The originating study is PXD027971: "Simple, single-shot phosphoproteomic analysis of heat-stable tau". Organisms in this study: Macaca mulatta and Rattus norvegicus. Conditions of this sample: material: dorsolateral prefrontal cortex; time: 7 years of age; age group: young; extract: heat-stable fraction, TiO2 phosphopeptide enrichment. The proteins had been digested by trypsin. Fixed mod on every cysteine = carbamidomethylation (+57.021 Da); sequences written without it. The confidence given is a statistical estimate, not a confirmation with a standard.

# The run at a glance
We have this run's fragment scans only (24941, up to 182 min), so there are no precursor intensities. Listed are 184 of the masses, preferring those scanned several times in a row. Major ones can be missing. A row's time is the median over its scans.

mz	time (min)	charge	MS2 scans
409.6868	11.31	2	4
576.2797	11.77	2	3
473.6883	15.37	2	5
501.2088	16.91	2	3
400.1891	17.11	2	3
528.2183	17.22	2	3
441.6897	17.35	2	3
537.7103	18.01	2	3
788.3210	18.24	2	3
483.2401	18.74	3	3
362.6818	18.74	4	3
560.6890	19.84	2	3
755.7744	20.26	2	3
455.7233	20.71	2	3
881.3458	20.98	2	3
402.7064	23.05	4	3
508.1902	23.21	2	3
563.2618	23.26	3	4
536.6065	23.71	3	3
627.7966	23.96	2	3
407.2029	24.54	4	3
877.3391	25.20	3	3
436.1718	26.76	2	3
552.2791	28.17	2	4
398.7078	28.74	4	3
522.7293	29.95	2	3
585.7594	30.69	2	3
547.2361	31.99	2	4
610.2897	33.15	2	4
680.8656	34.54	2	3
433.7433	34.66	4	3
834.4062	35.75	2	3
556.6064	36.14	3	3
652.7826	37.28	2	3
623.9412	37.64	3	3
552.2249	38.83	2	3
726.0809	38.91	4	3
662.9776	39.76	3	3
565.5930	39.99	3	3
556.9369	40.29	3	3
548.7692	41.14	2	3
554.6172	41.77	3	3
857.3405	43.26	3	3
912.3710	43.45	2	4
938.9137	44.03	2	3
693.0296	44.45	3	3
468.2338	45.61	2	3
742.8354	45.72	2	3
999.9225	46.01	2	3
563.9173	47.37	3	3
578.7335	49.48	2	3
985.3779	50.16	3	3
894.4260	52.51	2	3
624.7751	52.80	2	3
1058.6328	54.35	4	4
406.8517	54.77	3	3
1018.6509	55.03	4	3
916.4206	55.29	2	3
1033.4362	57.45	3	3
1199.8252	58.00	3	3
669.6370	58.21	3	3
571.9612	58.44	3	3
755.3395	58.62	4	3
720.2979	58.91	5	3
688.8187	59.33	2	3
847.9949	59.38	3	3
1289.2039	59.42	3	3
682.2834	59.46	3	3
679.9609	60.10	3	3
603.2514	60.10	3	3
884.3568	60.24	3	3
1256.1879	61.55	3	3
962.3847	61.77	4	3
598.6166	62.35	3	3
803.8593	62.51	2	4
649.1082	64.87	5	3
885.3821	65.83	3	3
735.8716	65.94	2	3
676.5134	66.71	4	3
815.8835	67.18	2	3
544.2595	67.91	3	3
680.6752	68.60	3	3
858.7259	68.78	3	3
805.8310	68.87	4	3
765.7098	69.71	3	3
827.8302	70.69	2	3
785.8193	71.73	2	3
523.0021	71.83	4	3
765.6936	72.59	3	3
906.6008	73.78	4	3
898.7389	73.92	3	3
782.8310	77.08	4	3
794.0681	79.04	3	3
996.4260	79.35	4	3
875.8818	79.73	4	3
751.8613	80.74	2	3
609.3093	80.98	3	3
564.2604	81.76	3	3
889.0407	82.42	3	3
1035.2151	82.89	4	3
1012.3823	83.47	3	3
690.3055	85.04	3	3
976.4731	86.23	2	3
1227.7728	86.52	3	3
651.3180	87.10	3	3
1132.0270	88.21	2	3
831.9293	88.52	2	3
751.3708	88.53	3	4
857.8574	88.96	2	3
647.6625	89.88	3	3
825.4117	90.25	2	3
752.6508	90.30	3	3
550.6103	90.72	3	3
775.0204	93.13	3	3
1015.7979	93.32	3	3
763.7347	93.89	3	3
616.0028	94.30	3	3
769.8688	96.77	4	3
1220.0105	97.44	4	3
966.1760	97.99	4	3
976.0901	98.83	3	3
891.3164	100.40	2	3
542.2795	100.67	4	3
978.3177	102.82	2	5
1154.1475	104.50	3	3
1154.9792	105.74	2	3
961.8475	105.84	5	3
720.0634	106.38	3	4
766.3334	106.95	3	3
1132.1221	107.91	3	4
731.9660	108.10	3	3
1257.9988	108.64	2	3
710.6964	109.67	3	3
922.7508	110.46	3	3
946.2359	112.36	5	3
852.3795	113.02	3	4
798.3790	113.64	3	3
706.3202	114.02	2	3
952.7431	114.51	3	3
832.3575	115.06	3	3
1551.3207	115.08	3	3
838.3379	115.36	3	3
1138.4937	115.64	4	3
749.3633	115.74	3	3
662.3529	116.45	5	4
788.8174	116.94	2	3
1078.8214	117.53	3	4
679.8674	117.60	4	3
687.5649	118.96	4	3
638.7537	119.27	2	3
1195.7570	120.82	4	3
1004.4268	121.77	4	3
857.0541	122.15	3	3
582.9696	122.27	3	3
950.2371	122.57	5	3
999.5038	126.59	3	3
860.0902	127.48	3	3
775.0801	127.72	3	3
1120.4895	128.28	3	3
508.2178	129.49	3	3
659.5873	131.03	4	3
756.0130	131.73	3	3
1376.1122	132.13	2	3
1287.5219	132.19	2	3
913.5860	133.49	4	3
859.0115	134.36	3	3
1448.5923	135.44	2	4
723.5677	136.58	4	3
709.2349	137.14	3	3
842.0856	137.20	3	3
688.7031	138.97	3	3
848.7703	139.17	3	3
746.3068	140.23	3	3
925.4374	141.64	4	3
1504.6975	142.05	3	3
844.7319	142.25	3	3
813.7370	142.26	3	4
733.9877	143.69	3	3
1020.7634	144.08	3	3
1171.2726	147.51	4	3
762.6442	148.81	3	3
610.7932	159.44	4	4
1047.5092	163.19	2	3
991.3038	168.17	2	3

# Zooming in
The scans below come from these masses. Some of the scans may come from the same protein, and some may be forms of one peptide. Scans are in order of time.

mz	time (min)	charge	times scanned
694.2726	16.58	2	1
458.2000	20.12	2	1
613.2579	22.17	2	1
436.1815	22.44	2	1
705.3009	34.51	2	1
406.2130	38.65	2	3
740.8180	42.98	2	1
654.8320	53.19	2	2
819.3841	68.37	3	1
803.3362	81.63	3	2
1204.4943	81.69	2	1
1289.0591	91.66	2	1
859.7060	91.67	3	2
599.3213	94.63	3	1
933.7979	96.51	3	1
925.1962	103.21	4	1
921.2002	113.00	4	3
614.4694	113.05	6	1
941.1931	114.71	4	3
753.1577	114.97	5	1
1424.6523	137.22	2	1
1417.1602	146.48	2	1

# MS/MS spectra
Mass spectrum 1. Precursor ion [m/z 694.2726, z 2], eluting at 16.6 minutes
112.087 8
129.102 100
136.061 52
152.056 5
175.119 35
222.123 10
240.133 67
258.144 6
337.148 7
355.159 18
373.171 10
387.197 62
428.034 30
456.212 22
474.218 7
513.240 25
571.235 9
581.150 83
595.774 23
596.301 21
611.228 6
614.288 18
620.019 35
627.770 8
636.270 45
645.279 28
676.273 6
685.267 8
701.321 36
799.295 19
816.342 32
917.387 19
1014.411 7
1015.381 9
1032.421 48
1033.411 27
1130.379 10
Call: EKDTDSTGS(+79.97)PDR, probability 0.99
Peak assignments: 175.119 -> y1, 387.197 -> y3, 799.295 -> y7, 1015.381 -> y9, 258.144 -> b2, 373.171 -> b3, 474.218 -> b4, 676.273 -> b6, 513.240 -> y5-H3PO4, 614.288 -> y6-H3PO4, 701.321 -> y7-H3PO4, 917.387 -> y9-H3PO4, 1032.421 -> y10-H3PO4, 240.133 -> b2-H2O, 355.159 -> b3-H2O, 456.212 -> b4-H2O, 571.235 -> b5-H2O, 816.342 -> b8-H2O, 645.279 -> parent-H3PO4++, 685.267 -> parent-H2O++, 112.087 -> imm(R-NH3)

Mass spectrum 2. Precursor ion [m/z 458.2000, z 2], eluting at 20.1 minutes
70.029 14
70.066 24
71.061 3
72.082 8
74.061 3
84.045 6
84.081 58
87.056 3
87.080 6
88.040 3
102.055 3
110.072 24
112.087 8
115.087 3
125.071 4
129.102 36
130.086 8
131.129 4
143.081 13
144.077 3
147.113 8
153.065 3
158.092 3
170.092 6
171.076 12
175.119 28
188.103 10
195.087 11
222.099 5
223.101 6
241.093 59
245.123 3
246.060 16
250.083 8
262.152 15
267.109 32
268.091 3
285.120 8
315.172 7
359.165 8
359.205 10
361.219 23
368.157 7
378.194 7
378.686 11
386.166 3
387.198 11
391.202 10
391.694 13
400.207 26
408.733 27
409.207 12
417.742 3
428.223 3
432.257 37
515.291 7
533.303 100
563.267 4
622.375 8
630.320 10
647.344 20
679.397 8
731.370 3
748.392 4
Call: S(+79.97)TNTAVSR, probability 0.90; else ST(+79.97)NTAVSR, probability 0.05
Peak assignments for the leading candidate: 175.119 -> y1, 262.152 -> y2, 361.219 -> y3, 432.257 -> y4, 533.303 -> y5, 647.344 -> y6, 748.392 -> y7, 158.092 -> y1-NH3, 245.123 -> y2-NH3, 515.291 -> y5-H2O, 630.320 -> y6-NH3, 315.172 -> y6-H2O++, 731.370 -> y7-NH3, 171.076 -> b2-H3PO4, 285.120 -> b3-H3PO4, 386.166 -> b4-H3PO4, 409.207 -> parent-H3PO4++, 72.082 -> imm(V), 74.061 -> imm(T), 87.056 -> imm(N), 112.087 -> imm(R-NH3)

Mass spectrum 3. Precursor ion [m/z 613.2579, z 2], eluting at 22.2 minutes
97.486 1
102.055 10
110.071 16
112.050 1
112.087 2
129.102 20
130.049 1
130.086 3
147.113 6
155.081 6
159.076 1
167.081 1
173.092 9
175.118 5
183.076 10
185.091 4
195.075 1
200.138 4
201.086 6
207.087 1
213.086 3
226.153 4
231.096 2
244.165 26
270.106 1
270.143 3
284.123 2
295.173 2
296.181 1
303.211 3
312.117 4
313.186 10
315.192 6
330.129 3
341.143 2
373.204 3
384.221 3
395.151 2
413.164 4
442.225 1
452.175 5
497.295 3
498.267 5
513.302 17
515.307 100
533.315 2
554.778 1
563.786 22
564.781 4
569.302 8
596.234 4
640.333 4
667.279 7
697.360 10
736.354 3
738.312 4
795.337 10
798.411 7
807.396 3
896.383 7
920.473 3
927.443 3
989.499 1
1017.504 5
Call: EAETGAANAS(+79.97)PK, probability 0.99
Peak assignments: 147.113 -> y1, 244.165 -> y2, 667.279 -> y6, 738.312 -> y7, 795.337 -> y8, 896.383 -> y9, 201.086 -> b2, 330.129 -> b3, 129.102 -> y1-H2O, 130.086 -> y1-NH3, 226.153 -> y2-H2O, 313.186 -> y3-H3PO4, 384.221 -> y4-H3PO4, 498.267 -> y5-H3PO4, 569.302 -> y6-H3PO4, 640.333 -> y7-H3PO4, 697.360 -> y8-H3PO4, 798.411 -> y9-H3PO4, 927.443 -> y10-H3PO4, 183.076 -> b2-H2O, 312.117 -> b3-H2O, 413.164 -> b4-H2O, 102.055 -> a1, 173.092 -> a2

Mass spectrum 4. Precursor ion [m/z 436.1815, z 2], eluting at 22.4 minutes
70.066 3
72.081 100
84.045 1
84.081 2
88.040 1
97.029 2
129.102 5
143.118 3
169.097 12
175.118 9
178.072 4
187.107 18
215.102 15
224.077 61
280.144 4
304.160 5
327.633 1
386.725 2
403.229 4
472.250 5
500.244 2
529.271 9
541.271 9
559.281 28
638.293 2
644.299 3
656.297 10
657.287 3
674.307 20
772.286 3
Call: VDSS(+79.97)VER, probability 0.85; else VDS(+79.97)SVER, probability 0.05
Peak assignments for the leading candidate: 175.118 -> y1, 304.160 -> y2, 403.229 -> y3, 772.286 -> y6, 215.102 -> b2, 472.250 -> y4-H3PO4, 559.281 -> y5-H3PO4, 280.144 -> y5-H3PO4++, 674.307 -> y6-H3PO4, 187.107 -> a2, 72.081 -> imm(V), 84.045 -> imm(E-H2O), 88.040 -> imm(D)

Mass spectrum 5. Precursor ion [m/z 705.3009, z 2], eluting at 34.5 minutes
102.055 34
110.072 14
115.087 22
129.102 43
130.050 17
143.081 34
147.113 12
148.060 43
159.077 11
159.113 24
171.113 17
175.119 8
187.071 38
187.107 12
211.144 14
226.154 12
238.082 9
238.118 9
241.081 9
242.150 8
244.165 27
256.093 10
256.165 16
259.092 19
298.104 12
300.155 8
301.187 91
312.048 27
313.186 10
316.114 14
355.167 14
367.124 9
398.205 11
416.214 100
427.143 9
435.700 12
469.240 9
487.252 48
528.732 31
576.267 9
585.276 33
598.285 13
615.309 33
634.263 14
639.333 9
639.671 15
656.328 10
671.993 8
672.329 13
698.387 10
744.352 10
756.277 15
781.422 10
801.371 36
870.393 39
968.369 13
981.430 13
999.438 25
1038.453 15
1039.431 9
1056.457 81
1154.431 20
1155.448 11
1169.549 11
Call: AALGES(+79.97)GEQADGPK, probability 0.99
Peak assignments: 147.113 -> y1, 244.165 -> y2, 301.187 -> y3, 416.214 -> y4, 487.252 -> y5, 615.309 -> y6, 744.352 -> y7, 801.371 -> y8, 968.369 -> y9, 1154.431 -> y11, 634.263 -> y12++, 143.081 -> b2, 256.165 -> b3, 313.186 -> b4, 129.102 -> y1-H2O, 226.154 -> y2-H2O, 398.205 -> y4-H2O, 469.240 -> y5-H2O, 598.285 -> y6-NH3, 870.393 -> y9-H3PO4, 435.700 -> y9-H3PO4++, 999.438 -> y10-H3PO4, 1056.457 -> y11-H3PO4, 528.732 -> y11-H3PO4++, 1169.549 -> y12-H3PO4, 585.276 -> y12-H3PO4++, 115.087 -> a2, 159.077 -> int. GE-CO, 171.113 -> int. LG, 187.071 -> int. GE, 242.150 -> int. ALG, 300.155 -> int. LGE, 102.055 -> imm(E)

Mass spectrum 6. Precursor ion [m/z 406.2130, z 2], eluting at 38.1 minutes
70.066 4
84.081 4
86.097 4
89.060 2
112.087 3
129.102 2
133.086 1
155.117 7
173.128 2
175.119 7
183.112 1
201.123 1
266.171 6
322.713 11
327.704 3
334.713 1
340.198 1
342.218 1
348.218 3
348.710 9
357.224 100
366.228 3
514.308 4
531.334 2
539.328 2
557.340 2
Call: not identified

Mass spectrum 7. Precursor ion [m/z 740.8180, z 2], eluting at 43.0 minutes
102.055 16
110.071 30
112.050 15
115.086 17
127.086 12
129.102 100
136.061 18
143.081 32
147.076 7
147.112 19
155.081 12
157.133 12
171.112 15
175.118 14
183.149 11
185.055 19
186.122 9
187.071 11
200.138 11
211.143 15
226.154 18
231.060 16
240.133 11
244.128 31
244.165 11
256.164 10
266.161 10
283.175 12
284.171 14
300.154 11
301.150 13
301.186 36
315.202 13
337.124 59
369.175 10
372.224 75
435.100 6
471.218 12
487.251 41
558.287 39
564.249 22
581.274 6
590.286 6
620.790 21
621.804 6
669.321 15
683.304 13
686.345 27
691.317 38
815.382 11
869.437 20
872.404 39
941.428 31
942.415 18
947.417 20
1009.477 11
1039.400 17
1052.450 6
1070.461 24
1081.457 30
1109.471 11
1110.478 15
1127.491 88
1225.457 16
Relative to scan 5, this peptide measures about 71.03 Da heavier. The peaks in common include that scan's b2 and b3. Moved by the same mass: that scan's y2 to 315.202 (y3 here), y3 to 372.224 (y4 here), y4 to 487.251 (y5 here), y5 to 558.287 (y6 here), y6 to 686.345 (y7 here).
Call: AALGES(+79.97)GEQADGPKA, probability 0.99
Peak assignments: 315.202 -> y3, 372.224 -> y4, 487.251 -> y5, 558.287 -> y6, 686.345 -> y7, 815.382 -> y8, 872.404 -> y9, 1039.400 -> y10, 1225.457 -> y12, 143.081 -> b2, 256.164 -> b3, 200.138 -> y2-H2O, 669.321 -> y7-NH3, 941.428 -> y10-H3PO4, 471.218 -> y10-H3PO4++, 1070.461 -> y11-H3PO4, 1127.491 -> y12-H3PO4, 564.249 -> y12-H3PO4++, 620.790 -> y13-H3PO4++, 115.086 -> a2, 127.086 -> int. GP-CO, 155.081 -> int. GP, 171.112 -> int. LG, 187.071 -> int. GE, 226.154 -> int. PK, 283.175 -> int. GPK, 300.154 -> int. LGE, 102.055 -> imm(E)

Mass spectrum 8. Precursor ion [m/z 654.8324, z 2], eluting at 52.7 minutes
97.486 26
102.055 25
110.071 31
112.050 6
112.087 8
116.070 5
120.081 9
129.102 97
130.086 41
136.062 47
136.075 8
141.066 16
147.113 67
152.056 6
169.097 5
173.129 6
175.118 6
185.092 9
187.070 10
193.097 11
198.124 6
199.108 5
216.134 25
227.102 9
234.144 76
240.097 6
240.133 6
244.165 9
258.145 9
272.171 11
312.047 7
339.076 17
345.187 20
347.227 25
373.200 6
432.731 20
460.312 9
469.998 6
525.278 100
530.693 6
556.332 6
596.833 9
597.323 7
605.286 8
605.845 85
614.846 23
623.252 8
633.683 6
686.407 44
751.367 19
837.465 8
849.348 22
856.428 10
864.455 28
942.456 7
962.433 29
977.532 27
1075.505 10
Call: RSTPT(+79.97)PELISK, probability 0.95
Peak assignments: 147.113 -> y1, 234.144 -> y2, 347.227 -> y3, 460.312 -> y4, 686.407 -> y6, 345.187 -> b3, 623.252 -> b5, 849.348 -> b7, 962.433 -> b8, 129.102 -> y1-H2O, 130.086 -> y1-NH3, 216.134 -> y2-H2O, 525.278 -> b5-H3PO4, 751.367 -> b7-H3PO4, 864.455 -> b8-H3PO4, 432.731 -> b8-H3PO4++, 977.532 -> b9-H3PO4, 605.845 -> parent-H3PO4++, 199.108 -> int. TP, 227.102 -> int. PE, 102.055 -> imm(E), 112.087 -> imm(R-NH3)

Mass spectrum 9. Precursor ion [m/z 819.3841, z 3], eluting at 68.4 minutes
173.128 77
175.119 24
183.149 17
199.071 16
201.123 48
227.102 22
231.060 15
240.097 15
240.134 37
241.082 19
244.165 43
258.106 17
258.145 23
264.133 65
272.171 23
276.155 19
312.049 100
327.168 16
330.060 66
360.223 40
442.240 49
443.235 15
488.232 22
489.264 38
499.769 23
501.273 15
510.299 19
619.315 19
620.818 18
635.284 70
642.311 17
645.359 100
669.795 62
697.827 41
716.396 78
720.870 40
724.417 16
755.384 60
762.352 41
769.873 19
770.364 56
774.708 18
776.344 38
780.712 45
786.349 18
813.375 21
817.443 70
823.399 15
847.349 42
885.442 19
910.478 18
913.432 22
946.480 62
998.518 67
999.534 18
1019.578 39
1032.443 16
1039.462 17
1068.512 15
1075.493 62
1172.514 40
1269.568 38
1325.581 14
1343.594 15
Call: KSERPEASLS(+79.97)SEEETAGVENVK, probability 0.50; else KSERPEASLSS(+79.97)EEETAGVENVK, probability 0.40
Peak assignments for the leading candidate: 360.223 -> y3, 489.264 -> y4, 645.359 -> y6, 716.396 -> y7, 817.443 -> y8, 946.480 -> y9, 786.349 -> y14++, 501.273 -> b4, 885.442 -> b8, 998.518 -> b9, 499.769 -> b9++, 327.168 -> b3-H2O, 642.311 -> b12-H3PO4++, 813.375 -> parent-H2O+++

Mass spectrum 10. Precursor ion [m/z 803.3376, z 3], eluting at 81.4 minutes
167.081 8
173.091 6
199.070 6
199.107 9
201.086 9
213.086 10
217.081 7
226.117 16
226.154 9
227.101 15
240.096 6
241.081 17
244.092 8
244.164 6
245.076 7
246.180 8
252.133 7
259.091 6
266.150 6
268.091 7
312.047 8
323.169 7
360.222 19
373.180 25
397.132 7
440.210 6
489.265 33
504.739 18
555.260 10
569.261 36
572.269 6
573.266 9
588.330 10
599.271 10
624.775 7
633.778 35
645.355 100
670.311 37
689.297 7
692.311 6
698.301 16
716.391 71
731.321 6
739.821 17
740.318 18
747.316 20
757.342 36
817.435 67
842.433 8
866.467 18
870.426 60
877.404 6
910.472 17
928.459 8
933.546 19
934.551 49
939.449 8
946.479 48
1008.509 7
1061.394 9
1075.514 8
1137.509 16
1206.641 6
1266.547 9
Call: SERPEASLS(+79.97)S(+79.97)EEETAGVENVK, probability 0.99
Peak assignments: 246.180 -> y2, 360.222 -> y3, 489.265 -> y4, 588.330 -> y5, 645.355 -> y6, 716.391 -> y7, 817.435 -> y8, 946.479 -> y9, 1075.514 -> y10, 217.081 -> b2, 373.180 -> b3, 599.271 -> b5, 670.311 -> b6, 757.342 -> b7, 870.426 -> b8, 928.459 -> y9-H2O, 199.070 -> b2-H2O, 740.318 -> b7-NH3, 939.449 -> b9-H3PO4, 842.433 -> a8, 173.091 -> int. TA, 199.107 -> int. PE-CO, 201.086 -> int. EA, 227.101 -> int. PE, 241.081 -> int. EE-H2O, 244.092 -> int. EN, 259.091 -> int. EE

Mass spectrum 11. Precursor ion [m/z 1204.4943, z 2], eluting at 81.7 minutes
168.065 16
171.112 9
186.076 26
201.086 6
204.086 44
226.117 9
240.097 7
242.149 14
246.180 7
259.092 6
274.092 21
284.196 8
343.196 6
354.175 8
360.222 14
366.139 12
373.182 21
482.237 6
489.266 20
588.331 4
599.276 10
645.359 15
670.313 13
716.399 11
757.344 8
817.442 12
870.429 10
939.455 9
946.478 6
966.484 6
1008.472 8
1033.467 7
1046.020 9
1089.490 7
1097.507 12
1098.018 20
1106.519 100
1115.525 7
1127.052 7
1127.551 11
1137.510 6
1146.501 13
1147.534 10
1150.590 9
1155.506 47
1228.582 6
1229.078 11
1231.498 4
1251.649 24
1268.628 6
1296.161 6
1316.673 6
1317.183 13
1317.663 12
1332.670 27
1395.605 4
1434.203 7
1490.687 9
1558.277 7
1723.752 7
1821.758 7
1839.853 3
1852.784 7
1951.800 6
The same neutral mass as scan 10, in a different charge state and at about the same time. Shared peaks include scan 10's y2, y3, y4, y5, y6, y7, y8 and y9.
Call: SERPEASLS(+79.97)S(+79.97)EEETAGVENVK, probability 0.99
Peak assignments: 246.180 -> y2, 360.222 -> y3, 489.266 -> y4, 588.331 -> y5, 645.359 -> y6, 716.399 -> y7, 817.442 -> y8, 946.478 -> y9, 373.182 -> b3, 599.276 -> b5, 670.313 -> b6, 757.344 -> b7, 870.429 -> b8, 343.196 -> y3-NH3, 939.455 -> b9-H3PO4, 1821.758 -> b17-H3PO4, 1155.506 -> parent-H3PO4++

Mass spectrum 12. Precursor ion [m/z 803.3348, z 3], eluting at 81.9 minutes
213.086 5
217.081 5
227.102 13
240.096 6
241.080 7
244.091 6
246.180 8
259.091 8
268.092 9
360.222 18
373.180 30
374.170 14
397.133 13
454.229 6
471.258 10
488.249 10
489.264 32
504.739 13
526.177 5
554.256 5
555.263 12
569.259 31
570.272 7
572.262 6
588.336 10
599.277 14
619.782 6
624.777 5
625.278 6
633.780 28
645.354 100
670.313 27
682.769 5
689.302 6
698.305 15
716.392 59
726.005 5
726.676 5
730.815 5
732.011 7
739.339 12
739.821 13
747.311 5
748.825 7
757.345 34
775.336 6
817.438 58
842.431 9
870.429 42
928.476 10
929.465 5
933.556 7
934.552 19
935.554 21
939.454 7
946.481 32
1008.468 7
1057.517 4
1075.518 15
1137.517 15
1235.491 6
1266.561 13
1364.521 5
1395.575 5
Same precursor as scan 10. Recurring here: scan 10's y3, y4, y5, y6, y7, y8, y9 and y10.
Call: SERPEASLS(+79.97)S(+79.97)EEETAGVENVK, probability 0.99
Peak assignments: 246.180 -> y2, 360.222 -> y3, 489.264 -> y4, 588.336 -> y5, 645.354 -> y6, 716.392 -> y7, 817.438 -> y8, 946.481 -> y9, 1075.518 -> y10, 217.081 -> b2, 373.180 -> b3, 599.277 -> b5, 670.313 -> b6, 757.345 -> b7, 870.429 -> b8, 471.258 -> y4-H2O, 928.476 -> y9-H2O, 1057.517 -> y10-H2O, 739.339 -> b7-H2O, 939.454 -> b9-H3PO4, 1235.491 -> b11-H3PO4, 1364.521 -> b12-H3PO4, 682.769 -> b12-H3PO4++, 842.431 -> a8, 227.102 -> int. PE, 241.080 -> int. EE-H2O, 244.091 -> int. EN, 259.091 -> int. EE

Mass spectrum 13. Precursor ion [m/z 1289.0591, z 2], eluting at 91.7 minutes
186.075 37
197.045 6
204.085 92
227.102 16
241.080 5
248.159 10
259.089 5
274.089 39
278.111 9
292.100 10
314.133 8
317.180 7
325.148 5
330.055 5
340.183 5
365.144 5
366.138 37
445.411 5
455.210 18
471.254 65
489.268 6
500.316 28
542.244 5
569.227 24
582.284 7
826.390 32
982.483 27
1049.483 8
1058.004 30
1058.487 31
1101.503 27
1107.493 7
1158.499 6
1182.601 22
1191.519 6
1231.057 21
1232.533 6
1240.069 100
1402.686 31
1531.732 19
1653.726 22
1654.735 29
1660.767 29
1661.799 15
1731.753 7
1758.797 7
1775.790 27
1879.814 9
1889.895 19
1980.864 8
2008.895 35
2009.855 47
Call: YNSPELDEEGYSIRPEEPGS(+79.97)TK, probability 0.90; else YNSPELDEEGYSIRPEEPGST(+79.97)K, probability 0.05
Peak assignments for the leading candidate: 248.159 -> y2, 569.227 -> y5, 278.111 -> b2, 365.144 -> b3, 1653.726 -> b14, 1879.814 -> b16, 317.180 -> y3-H3PO4, 471.254 -> y5-H3PO4, 826.390 -> y8-H3PO4, 982.483 -> y9-H3PO4, 1182.601 -> y11-H3PO4, 1402.686 -> y13-H3PO4, 1531.732 -> y14-H3PO4, 1660.767 -> y15-H3PO4, 1775.790 -> y16-H3PO4, 1058.004 -> y19-H3PO4++, 1101.503 -> y20-H3PO4++, 1240.069 -> parent-H3PO4++, 227.102 -> int. PE, 241.080 -> int. EE-H2O, 259.089 -> int. EE, 314.133 -> int. SPE, 340.183 -> int. PEL, 455.210 -> int. PELD, 1654.735 -> b14 isotope

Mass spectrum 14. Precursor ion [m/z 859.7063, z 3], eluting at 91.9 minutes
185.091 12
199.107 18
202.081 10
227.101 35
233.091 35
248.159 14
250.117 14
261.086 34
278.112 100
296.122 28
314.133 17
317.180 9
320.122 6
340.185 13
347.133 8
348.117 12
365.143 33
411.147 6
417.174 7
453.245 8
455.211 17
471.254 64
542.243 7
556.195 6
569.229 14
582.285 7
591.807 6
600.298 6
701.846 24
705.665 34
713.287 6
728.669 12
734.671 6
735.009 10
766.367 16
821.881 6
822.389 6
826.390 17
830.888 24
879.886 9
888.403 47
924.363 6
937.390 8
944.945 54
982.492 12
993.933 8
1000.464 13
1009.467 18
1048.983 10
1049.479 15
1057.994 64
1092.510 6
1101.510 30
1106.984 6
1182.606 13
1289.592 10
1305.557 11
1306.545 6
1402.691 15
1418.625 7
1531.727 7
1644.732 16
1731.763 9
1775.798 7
The same neutral mass as scan 13, at another charge and at about the same time. Shared peaks include scan 13's b2, b3, y2 and y5.
Call: YNSPELDEEGYSIRPEEPGS(+79.97)TK, probability 0.95
Peak assignments: 248.159 -> y2, 569.229 -> y5, 924.363 -> y8, 879.886 -> y15++, 937.390 -> y16++, 993.933 -> y17++, 1106.984 -> y19++, 278.112 -> b2, 365.143 -> b3, 317.180 -> y3-H3PO4, 471.254 -> y5-H3PO4, 600.298 -> y6-H3PO4, 826.390 -> y8-H3PO4, 982.492 -> y9-H3PO4, 1182.606 -> y11-H3PO4, 591.807 -> y11-H3PO4++, 1402.691 -> y13-H3PO4, 701.846 -> y13-H3PO4++, 1531.727 -> y14-H3PO4, 766.367 -> y14-H3PO4++, 830.888 -> y15-H3PO4++, 1775.798 -> y16-H3PO4, 888.403 -> y16-H3PO4++, 944.945 -> y17-H3PO4++, 1009.467 -> y18-H3PO4++, 1057.994 -> y19-H3PO4++, 1101.510 -> y20-H3PO4++, 261.086 -> b2-NH3, 347.133 -> b3-H2O, 348.117 -> b3-NH3, 250.117 -> a2, 185.091 -> int. SP, 199.107 -> int. PE-CO, 202.081 -> int. NS, 227.101 -> int. PE, 296.122 -> int. SPE-H2O, 314.133 -> int. SPE, 340.185 -> int. PEL, 455.211 -> int. PELD

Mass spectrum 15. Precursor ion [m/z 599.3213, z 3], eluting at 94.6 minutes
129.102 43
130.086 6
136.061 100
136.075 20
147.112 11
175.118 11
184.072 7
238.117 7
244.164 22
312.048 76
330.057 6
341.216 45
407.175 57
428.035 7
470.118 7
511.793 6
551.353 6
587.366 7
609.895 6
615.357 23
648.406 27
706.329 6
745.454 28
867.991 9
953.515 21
Call: LTRPFPTGT(+79.97)PPPLPPK, probability 0.65; else LTRPFPT(+79.97)GTPPPLPPK, probability 0.25
Peak assignments for the leading candidate: 147.112 -> y1, 244.164 -> y2, 341.216 -> y3, 551.353 -> y5, 648.406 -> y6, 745.454 -> y7, 615.357 -> b5, 129.102 -> y1-H2O, 130.086 -> y1-NH3, 953.515 -> b9-H3PO4, 587.366 -> a5

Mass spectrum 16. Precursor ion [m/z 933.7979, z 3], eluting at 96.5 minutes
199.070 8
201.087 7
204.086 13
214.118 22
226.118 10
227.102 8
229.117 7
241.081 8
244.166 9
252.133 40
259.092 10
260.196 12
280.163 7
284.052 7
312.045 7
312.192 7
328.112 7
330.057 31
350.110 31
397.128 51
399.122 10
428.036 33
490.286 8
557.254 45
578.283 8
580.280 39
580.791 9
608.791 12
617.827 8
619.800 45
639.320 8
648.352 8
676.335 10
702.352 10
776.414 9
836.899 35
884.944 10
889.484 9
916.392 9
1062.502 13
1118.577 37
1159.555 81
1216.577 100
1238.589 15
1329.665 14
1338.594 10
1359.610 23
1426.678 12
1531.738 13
Call: NVPAT(+79.97)PPRTGSPLTIGPGNDQSATEIK at M+1, probability 0.80; else NVPATPPRTGS(+79.97)PLTIGPGNDQSATEIK at M+1, probability 0.05
Peak assignments for the leading candidate: 260.196 -> y2, 490.286 -> y4, 648.352 -> y6, 776.414 -> y7, 1062.502 -> y10, 1159.555 -> y11, 580.280 -> y11++, 1216.577 -> y12, 608.791 -> y12++, 1329.665 -> y13, 1118.577 -> y22++, 214.118 -> b2, 312.192 -> int. PLT, 350.110 -> int. PAT(+79.97)

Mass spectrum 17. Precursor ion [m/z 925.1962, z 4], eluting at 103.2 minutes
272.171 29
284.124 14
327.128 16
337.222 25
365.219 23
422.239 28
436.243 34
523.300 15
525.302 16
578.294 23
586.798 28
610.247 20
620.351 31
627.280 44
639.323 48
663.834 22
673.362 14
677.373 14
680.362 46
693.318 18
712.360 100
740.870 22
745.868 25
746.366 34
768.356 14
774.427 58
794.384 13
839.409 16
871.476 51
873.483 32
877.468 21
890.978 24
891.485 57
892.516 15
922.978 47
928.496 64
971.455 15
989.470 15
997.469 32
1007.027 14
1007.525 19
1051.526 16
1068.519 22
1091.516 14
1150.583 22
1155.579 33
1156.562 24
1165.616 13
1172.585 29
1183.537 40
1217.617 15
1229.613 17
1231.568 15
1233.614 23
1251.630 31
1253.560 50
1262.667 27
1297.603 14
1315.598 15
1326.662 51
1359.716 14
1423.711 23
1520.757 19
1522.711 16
Call: EKVVS(+79.97)PPATPDNPADSPAPGPLGPPGPM(+15.99)GPPGPPGPPR, probability 0.90
Peak assignments: 272.171 -> y2, 523.300 -> y5, 620.351 -> y6, 677.373 -> y7, 774.427 -> y8, 871.476 -> y9, 436.243 -> y9++, 928.496 -> y10, 1172.585 -> y12, 586.798 -> y12++, 1229.613 -> y13, 1326.662 -> y14, 663.834 -> y14++, 1423.711 -> y15, 712.360 -> y15++, 740.870 -> y16++, 922.978 -> y20++, 1007.027 -> y22++, 989.470 -> b9, 1315.598 -> b12, 1165.616 -> y13-CH4SO, 1262.667 -> y14-CH4SO, 1359.716 -> y15-CH4SO, 680.362 -> y15-CH4SO++, 890.978 -> y20-CH4SO++, 525.302 -> b5-H3PO4, 891.485 -> b9-H3PO4, 971.455 -> b9-H2O, 1068.519 -> b10-H2O, 1183.537 -> b11-H2O, 1217.617 -> b12-H3PO4, 794.384 -> b16-H3PO4++, 284.124 -> int. PAD, 327.128 -> int. PDN, 365.219 -> int. PGPL, 422.239 -> int. PGPLG, 610.247 -> int. PDNPAD, 1007.525 -> y22++ isotope

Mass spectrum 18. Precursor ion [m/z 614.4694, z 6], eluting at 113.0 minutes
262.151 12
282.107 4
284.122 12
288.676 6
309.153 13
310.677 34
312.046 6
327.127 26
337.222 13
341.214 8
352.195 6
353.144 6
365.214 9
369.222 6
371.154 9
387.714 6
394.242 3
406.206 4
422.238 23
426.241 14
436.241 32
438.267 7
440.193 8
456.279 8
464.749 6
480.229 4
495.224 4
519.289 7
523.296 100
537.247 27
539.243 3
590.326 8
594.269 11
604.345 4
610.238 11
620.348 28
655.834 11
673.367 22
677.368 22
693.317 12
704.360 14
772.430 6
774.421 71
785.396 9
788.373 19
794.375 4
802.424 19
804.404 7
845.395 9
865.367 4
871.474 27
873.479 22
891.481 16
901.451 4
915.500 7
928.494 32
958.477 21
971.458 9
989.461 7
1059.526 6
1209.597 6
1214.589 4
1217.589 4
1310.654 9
Compared with scan 17, this peptide measures about 15.98 Da lighter. Shared peaks include that scan's b9, y5, y6, y7, y8, y9, y9++ and y10. Shifted by that mass, divided by the ion's charge: scan 17's y14 to 1310.654, y14++ to 655.834, y15++ to 704.360.
Call: EKVVS(+79.97)PPATPDNPADSPAPGPLGPPGPMGPPGPPGPPR, probability 0.85
Peak assignments: 369.222 -> y3, 426.241 -> y4, 523.296 -> y5, 262.151 -> y5++, 620.348 -> y6, 310.677 -> y6++, 677.368 -> y7, 774.421 -> y8, 387.714 -> y8++, 871.474 -> y9, 436.241 -> y9++, 928.494 -> y10, 464.749 -> y10++, 1059.526 -> y11, 1310.654 -> y14, 655.834 -> y14++, 704.360 -> y15++, 456.279 -> b4, 989.461 -> b9, 352.195 -> y3-NH3, 438.267 -> b4-H2O, 891.481 -> b9-H3PO4, 971.458 -> b9-H2O, 794.375 -> b16-H3PO4++, 284.122 -> int. PAD, 309.153 -> int. GPPG, 327.127 -> int. PDN, 365.214 -> int. PGPL, 371.154 -> int. PADS, 406.206 -> int. PGPPG, 422.238 -> int. PGPLG, 440.193 -> int. PGPMG, 519.289 -> int. PGPLGP, 537.247 -> int. PPGPMG, 539.243 -> int. PADSPA, 610.238 -> int. PDNPAD

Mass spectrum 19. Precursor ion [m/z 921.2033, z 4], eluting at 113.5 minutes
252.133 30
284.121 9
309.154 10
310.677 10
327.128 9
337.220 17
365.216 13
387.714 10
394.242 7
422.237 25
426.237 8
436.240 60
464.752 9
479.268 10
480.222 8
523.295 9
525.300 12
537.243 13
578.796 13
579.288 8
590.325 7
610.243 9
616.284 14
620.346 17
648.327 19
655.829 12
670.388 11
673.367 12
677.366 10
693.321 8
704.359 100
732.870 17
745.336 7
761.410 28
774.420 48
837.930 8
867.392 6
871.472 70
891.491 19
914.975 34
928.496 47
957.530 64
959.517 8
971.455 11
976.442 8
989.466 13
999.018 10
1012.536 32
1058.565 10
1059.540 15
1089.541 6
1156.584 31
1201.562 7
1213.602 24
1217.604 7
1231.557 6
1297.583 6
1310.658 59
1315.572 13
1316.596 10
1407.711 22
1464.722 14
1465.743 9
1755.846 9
Same neutral mass as scan 18, at another charge and at about the same time. Shared peaks include that scan's y9, y9++, y10, y10++, y11, y14, y14++ and y15++.
Call: EKVVS(+79.97)PPATPDNPADSPAPGPLGPPGPMGPPGPPGPPR, probability 0.98
Peak assignments: 523.295 -> y5, 620.346 -> y6, 310.677 -> y6++, 677.366 -> y7, 774.420 -> y8, 387.714 -> y8++, 871.472 -> y9, 436.240 -> y9++, 928.496 -> y10, 464.752 -> y10++, 1059.540 -> y11, 1156.584 -> y12, 578.796 -> y12++, 1213.602 -> y13, 1310.658 -> y14, 655.829 -> y14++, 1407.711 -> y15, 704.359 -> y15++, 1464.722 -> y16, 732.870 -> y16++, 837.930 -> y18++, 914.975 -> y20++, 999.018 -> y22++, 989.466 -> b9, 1315.572 -> b12, 525.300 -> b5-H3PO4, 891.491 -> b9-H3PO4, 971.455 -> b9-H2O, 1217.604 -> b12-H3PO4, 1297.583 -> b12-H2O, 1755.846 -> b18-H3PO4, 252.133 -> int. PGP, 284.121 -> int. PAD, 309.154 -> int. GPPG, 327.128 -> int. PDN, 365.216 -> int. PGPL, 422.237 -> int. PGPLG, 480.222 -> int. PPGPM, 537.243 -> int. PPGPMG, 610.243 -> int. PDNPAD

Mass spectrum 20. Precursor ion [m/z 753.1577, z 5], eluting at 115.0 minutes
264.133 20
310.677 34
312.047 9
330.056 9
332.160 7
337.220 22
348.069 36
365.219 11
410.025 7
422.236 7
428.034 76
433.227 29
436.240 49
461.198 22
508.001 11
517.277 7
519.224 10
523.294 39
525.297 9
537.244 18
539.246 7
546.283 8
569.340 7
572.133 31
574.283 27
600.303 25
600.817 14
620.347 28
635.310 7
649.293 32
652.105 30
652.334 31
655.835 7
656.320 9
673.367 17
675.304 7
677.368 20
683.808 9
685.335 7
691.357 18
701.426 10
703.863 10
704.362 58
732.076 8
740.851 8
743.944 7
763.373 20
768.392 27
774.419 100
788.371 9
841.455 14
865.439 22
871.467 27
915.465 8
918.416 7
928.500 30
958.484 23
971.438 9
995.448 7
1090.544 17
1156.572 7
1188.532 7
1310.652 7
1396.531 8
Compared with scan 19, the neutral mass is about 79.97 Da heavier. The peaks in common include that scan's y8, y9, y9++, y10, y12, y14, y14++ and y15++.
Call: EKVVS(+79.97)PPAT(+79.97)PDNPADSPAPGPLGPPGPMGPPGPPGPPR, probability 0.85
Peak assignments: 523.294 -> y5, 620.347 -> y6, 310.677 -> y6++, 677.368 -> y7, 774.419 -> y8, 871.467 -> y9, 436.240 -> y9++, 928.500 -> y10, 1156.572 -> y12, 1310.652 -> y14, 655.835 -> y14++, 704.362 -> y15++, 525.297 -> b5-H3PO4, 971.438 -> b9-H3PO4, 649.293 -> b12-H3PO4++, 918.416 -> b18-H3PO4++, 995.448 -> b20-H3PO4++, 365.219 -> int. PGPL, 422.236 -> int. PGPLG, 537.244 -> int. PPGPMG

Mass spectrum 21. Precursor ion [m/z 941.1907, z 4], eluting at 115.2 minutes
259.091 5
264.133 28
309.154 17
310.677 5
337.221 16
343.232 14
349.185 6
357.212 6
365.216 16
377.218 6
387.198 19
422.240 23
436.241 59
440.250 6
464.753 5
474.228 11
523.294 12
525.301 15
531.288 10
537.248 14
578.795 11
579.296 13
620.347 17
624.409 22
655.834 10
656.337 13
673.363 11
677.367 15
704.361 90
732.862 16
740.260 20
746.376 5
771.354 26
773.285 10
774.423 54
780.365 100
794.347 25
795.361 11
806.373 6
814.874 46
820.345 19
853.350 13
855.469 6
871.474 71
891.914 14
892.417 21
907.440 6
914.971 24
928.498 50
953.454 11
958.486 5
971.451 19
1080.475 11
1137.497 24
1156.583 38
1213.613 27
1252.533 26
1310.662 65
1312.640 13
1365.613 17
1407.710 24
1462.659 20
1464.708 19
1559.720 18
Same neutral mass as scan 20, at another charge and at about the same time. Shared peaks include that scan's y8, y9, y9++, y10, y12, y14, y14++ and y15++.
Call: EKVVS(+79.97)PPAT(+79.97)PDNPADSPAPGPLGPPGPMGPPGPPGPPR, probability 0.70; else EKVVS(+79.97)PPATPDNPADS(+79.97)PAPGPLGPPGPMGPPGPPGPPR, probability 0.20
Peak assignments for the leading candidate: 523.294 -> y5, 620.347 -> y6, 310.677 -> y6++, 677.367 -> y7, 774.423 -> y8, 871.474 -> y9, 436.241 -> y9++, 928.498 -> y10, 464.753 -> y10++, 1156.583 -> y12, 578.795 -> y12++, 1213.613 -> y13, 1310.662 -> y14, 655.834 -> y14++, 1407.710 -> y15, 704.361 -> y15++, 732.862 -> y16++, 914.971 -> y20++, 357.212 -> b3, 525.301 -> b5-H3PO4, 971.451 -> b9-H3PO4, 309.154 -> int. GPPG, 349.185 -> int. PPGP, 365.216 -> int. PGPL, 422.240 -> int. PGPLG, 537.248 -> int. PPGPMG, 579.296 -> y12++ isotope, 656.337 -> y14++ isotope

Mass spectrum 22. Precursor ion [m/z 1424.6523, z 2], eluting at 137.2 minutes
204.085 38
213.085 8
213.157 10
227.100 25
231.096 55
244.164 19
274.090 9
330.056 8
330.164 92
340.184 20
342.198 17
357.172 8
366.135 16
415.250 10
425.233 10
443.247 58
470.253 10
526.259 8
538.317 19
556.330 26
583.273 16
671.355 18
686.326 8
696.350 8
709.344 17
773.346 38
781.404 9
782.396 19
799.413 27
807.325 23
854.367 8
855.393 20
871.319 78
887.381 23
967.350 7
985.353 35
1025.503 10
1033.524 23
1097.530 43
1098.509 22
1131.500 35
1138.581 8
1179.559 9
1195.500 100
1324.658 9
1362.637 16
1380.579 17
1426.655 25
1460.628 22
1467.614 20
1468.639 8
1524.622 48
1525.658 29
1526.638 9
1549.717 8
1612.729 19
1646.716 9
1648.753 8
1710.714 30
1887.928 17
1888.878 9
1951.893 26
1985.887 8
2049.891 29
Call: TEVLLDQPEIWGSGQPINPSM(+15.99)ES(+79.97)PK, probability 0.85
Peak assignments: 244.164 -> y2, 871.319 -> y7, 985.353 -> y8, 1195.500 -> y10, 1380.579 -> y12, 1467.614 -> y13, 1524.622 -> y14, 1710.714 -> y15, 2049.891 -> y18, 231.096 -> b2, 330.164 -> b3, 443.247 -> b4, 556.330 -> b5, 671.355 -> b6, 799.413 -> b7, 1025.503 -> b9, 1138.581 -> b10, 1324.658 -> b11, 773.346 -> y7-H3PO4, 807.325 -> y7-CH4SO, 887.381 -> y8-H3PO4, 967.350 -> y8-H2O, 1097.530 -> y10-H3PO4, 1131.500 -> y10-CH4SO, 1426.655 -> y14-H3PO4, 1460.628 -> y14-CH4SO, 1612.729 -> y15-H3PO4, 1646.716 -> y15-CH4SO, 1951.893 -> y18-H3PO4, 1985.887 -> y18-CH4SO, 213.085 -> b2-H2O, 425.233 -> b4-H2O, 538.317 -> b5-H2O, 781.404 -> b7-H2O, 782.396 -> b7-NH3, 415.250 -> a4, 213.157 -> int. VL, 227.100 -> int. PE, 340.184 -> int. PEI, 342.198 -> int. EVL, 357.172 -> int. LDQ, 526.259 -> int. PEIW

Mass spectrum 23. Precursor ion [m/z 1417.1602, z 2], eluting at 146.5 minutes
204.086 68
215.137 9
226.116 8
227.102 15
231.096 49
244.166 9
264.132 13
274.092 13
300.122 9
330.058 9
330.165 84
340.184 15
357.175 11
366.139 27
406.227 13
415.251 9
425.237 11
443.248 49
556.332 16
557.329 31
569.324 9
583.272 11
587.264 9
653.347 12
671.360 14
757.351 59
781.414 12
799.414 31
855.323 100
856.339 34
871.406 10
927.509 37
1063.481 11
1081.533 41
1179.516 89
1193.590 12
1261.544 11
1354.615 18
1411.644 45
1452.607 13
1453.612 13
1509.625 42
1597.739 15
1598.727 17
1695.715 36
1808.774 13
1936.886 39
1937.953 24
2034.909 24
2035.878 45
Relative to scan 22, this peptide measures about 14.98 Da lighter. Recurring here: scan 22's b2, b3, b4, b5, b6, b7 and y2. Shifted by that mass: that scan's y13 to 1452.607, y14 to 1509.625, y15 to 1695.715, y18 to 2034.909.
Call: TEVLLDQPEIWGSGQ(+0.98)PINPS(+79.97)MESPK, probability 0.90
Peak assignments: 244.166 -> y2, 855.323 -> y7, 1179.516 -> y10, 1452.607 -> y13, 1509.625 -> y14, 1695.715 -> y15, 1808.774 -> y16, 2034.909 -> y18, 231.096 -> b2, 330.165 -> b3, 443.248 -> b4, 556.332 -> b5, 671.360 -> b6, 799.414 -> b7, 757.351 -> y7-H3PO4, 871.406 -> y8-H3PO4, 1081.533 -> y10-H3PO4, 1354.615 -> y13-H3PO4, 1411.644 -> y14-H3PO4, 1597.739 -> y15-H3PO4, 1936.886 -> y18-H3PO4, 425.237 -> b4-H2O, 653.347 -> b6-H2O, 781.414 -> b7-H2O, 415.251 -> a4, 226.116 -> int. QP, 227.102 -> int. PE, 340.184 -> int. PEI, 357.175 -> int. LDQ, 1453.612 -> y13 isotope

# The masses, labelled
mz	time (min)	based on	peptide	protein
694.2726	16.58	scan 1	EKDTDSTGS(+79.97)PDR	SGIP1
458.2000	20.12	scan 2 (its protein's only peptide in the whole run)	S(+79.97)TNTAVSR (site uncertain)	ARGLU1 (rests on one peptide)
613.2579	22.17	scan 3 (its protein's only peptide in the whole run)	EAETGAANAS(+79.97)PK	GAK (rests on one peptide)
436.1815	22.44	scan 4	VDSS(+79.97)VER (site uncertain)	PTPRN2
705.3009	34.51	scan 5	AALGES(+79.97)GEQADGPK	PTPRN2
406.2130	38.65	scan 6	no label	-
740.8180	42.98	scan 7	AALGES(+79.97)GEQADGPKA	PTPRN2
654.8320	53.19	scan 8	RSTPT(+79.97)PELISK	SGIP1
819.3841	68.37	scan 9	KSERPEASLS(+79.97)SEEETAGVENVK (site uncertain)	PTPRN2
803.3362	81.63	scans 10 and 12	SERPEASLS(+79.97)S(+79.97)EEETAGVENVK	PTPRN2
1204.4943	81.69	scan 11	SERPEASLS(+79.97)S(+79.97)EEETAGVENVK	PTPRN2
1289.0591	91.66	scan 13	YNSPELDEEGYSIRPEEPGS(+79.97)TK (site uncertain)	SGIP1
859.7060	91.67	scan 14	YNSPELDEEGYSIRPEEPGS(+79.97)TK	SGIP1
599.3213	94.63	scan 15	LTRPFPTGT(+79.97)PPPLPPK (site uncertain)	SGIP1
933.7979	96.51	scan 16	NVPAT(+79.97)PPRTGSPLTIGPGNDQSATEIK at M+1 (site uncertain)	SGIP1
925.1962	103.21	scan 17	EKVVS(+79.97)PPATPDNPADSPAPGPLGPPGPM(+15.99)GPPGPPGPPR	SGIP1
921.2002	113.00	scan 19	EKVVS(+79.97)PPATPDNPADSPAPGPLGPPGPMGPPGPPGPPR	SGIP1
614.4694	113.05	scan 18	EKVVS(+79.97)PPATPDNPADSPAPGPLGPPGPMGPPGPPGPPR	SGIP1
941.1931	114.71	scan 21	EKVVS(+79.97)PPAT(+79.97)PDNPADSPAPGPLGPPGPMGPPGPPGPPR (site uncertain)	SGIP1
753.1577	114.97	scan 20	EKVVS(+79.97)PPAT(+79.97)PDNPADSPAPGPLGPPGPMGPPGPPGPPR	SGIP1
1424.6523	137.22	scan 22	TEVLLDQPEIWGSGQPINPSM(+15.99)ES(+79.97)PK	SGIP1
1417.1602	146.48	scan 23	TEVLLDQPEIWGSGQ(+0.98)PINPS(+79.97)MESPK	SGIP1

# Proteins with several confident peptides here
- Scans 1, 8, 13, 14, 15, 16, 17, 18, 19, 20, 21, 22 and 23: 7 peptides of SH3-containing GRB2-like protein 3-interacting protein 1 (SGIP1, F7HM60). These scans cover residues 19-30, 76-97, 178-188, 214-281 and 331-368 of its 828 residues.
- Scans 4, 5, 7, 9, 10, 11 and 12: 5 peptides of Protein tyrosine phosphatase receptor type N2 (PTPRN2, F6UWH5). These scans cover residues 233-239, 355-369 and 427-448 of its 1015 residues.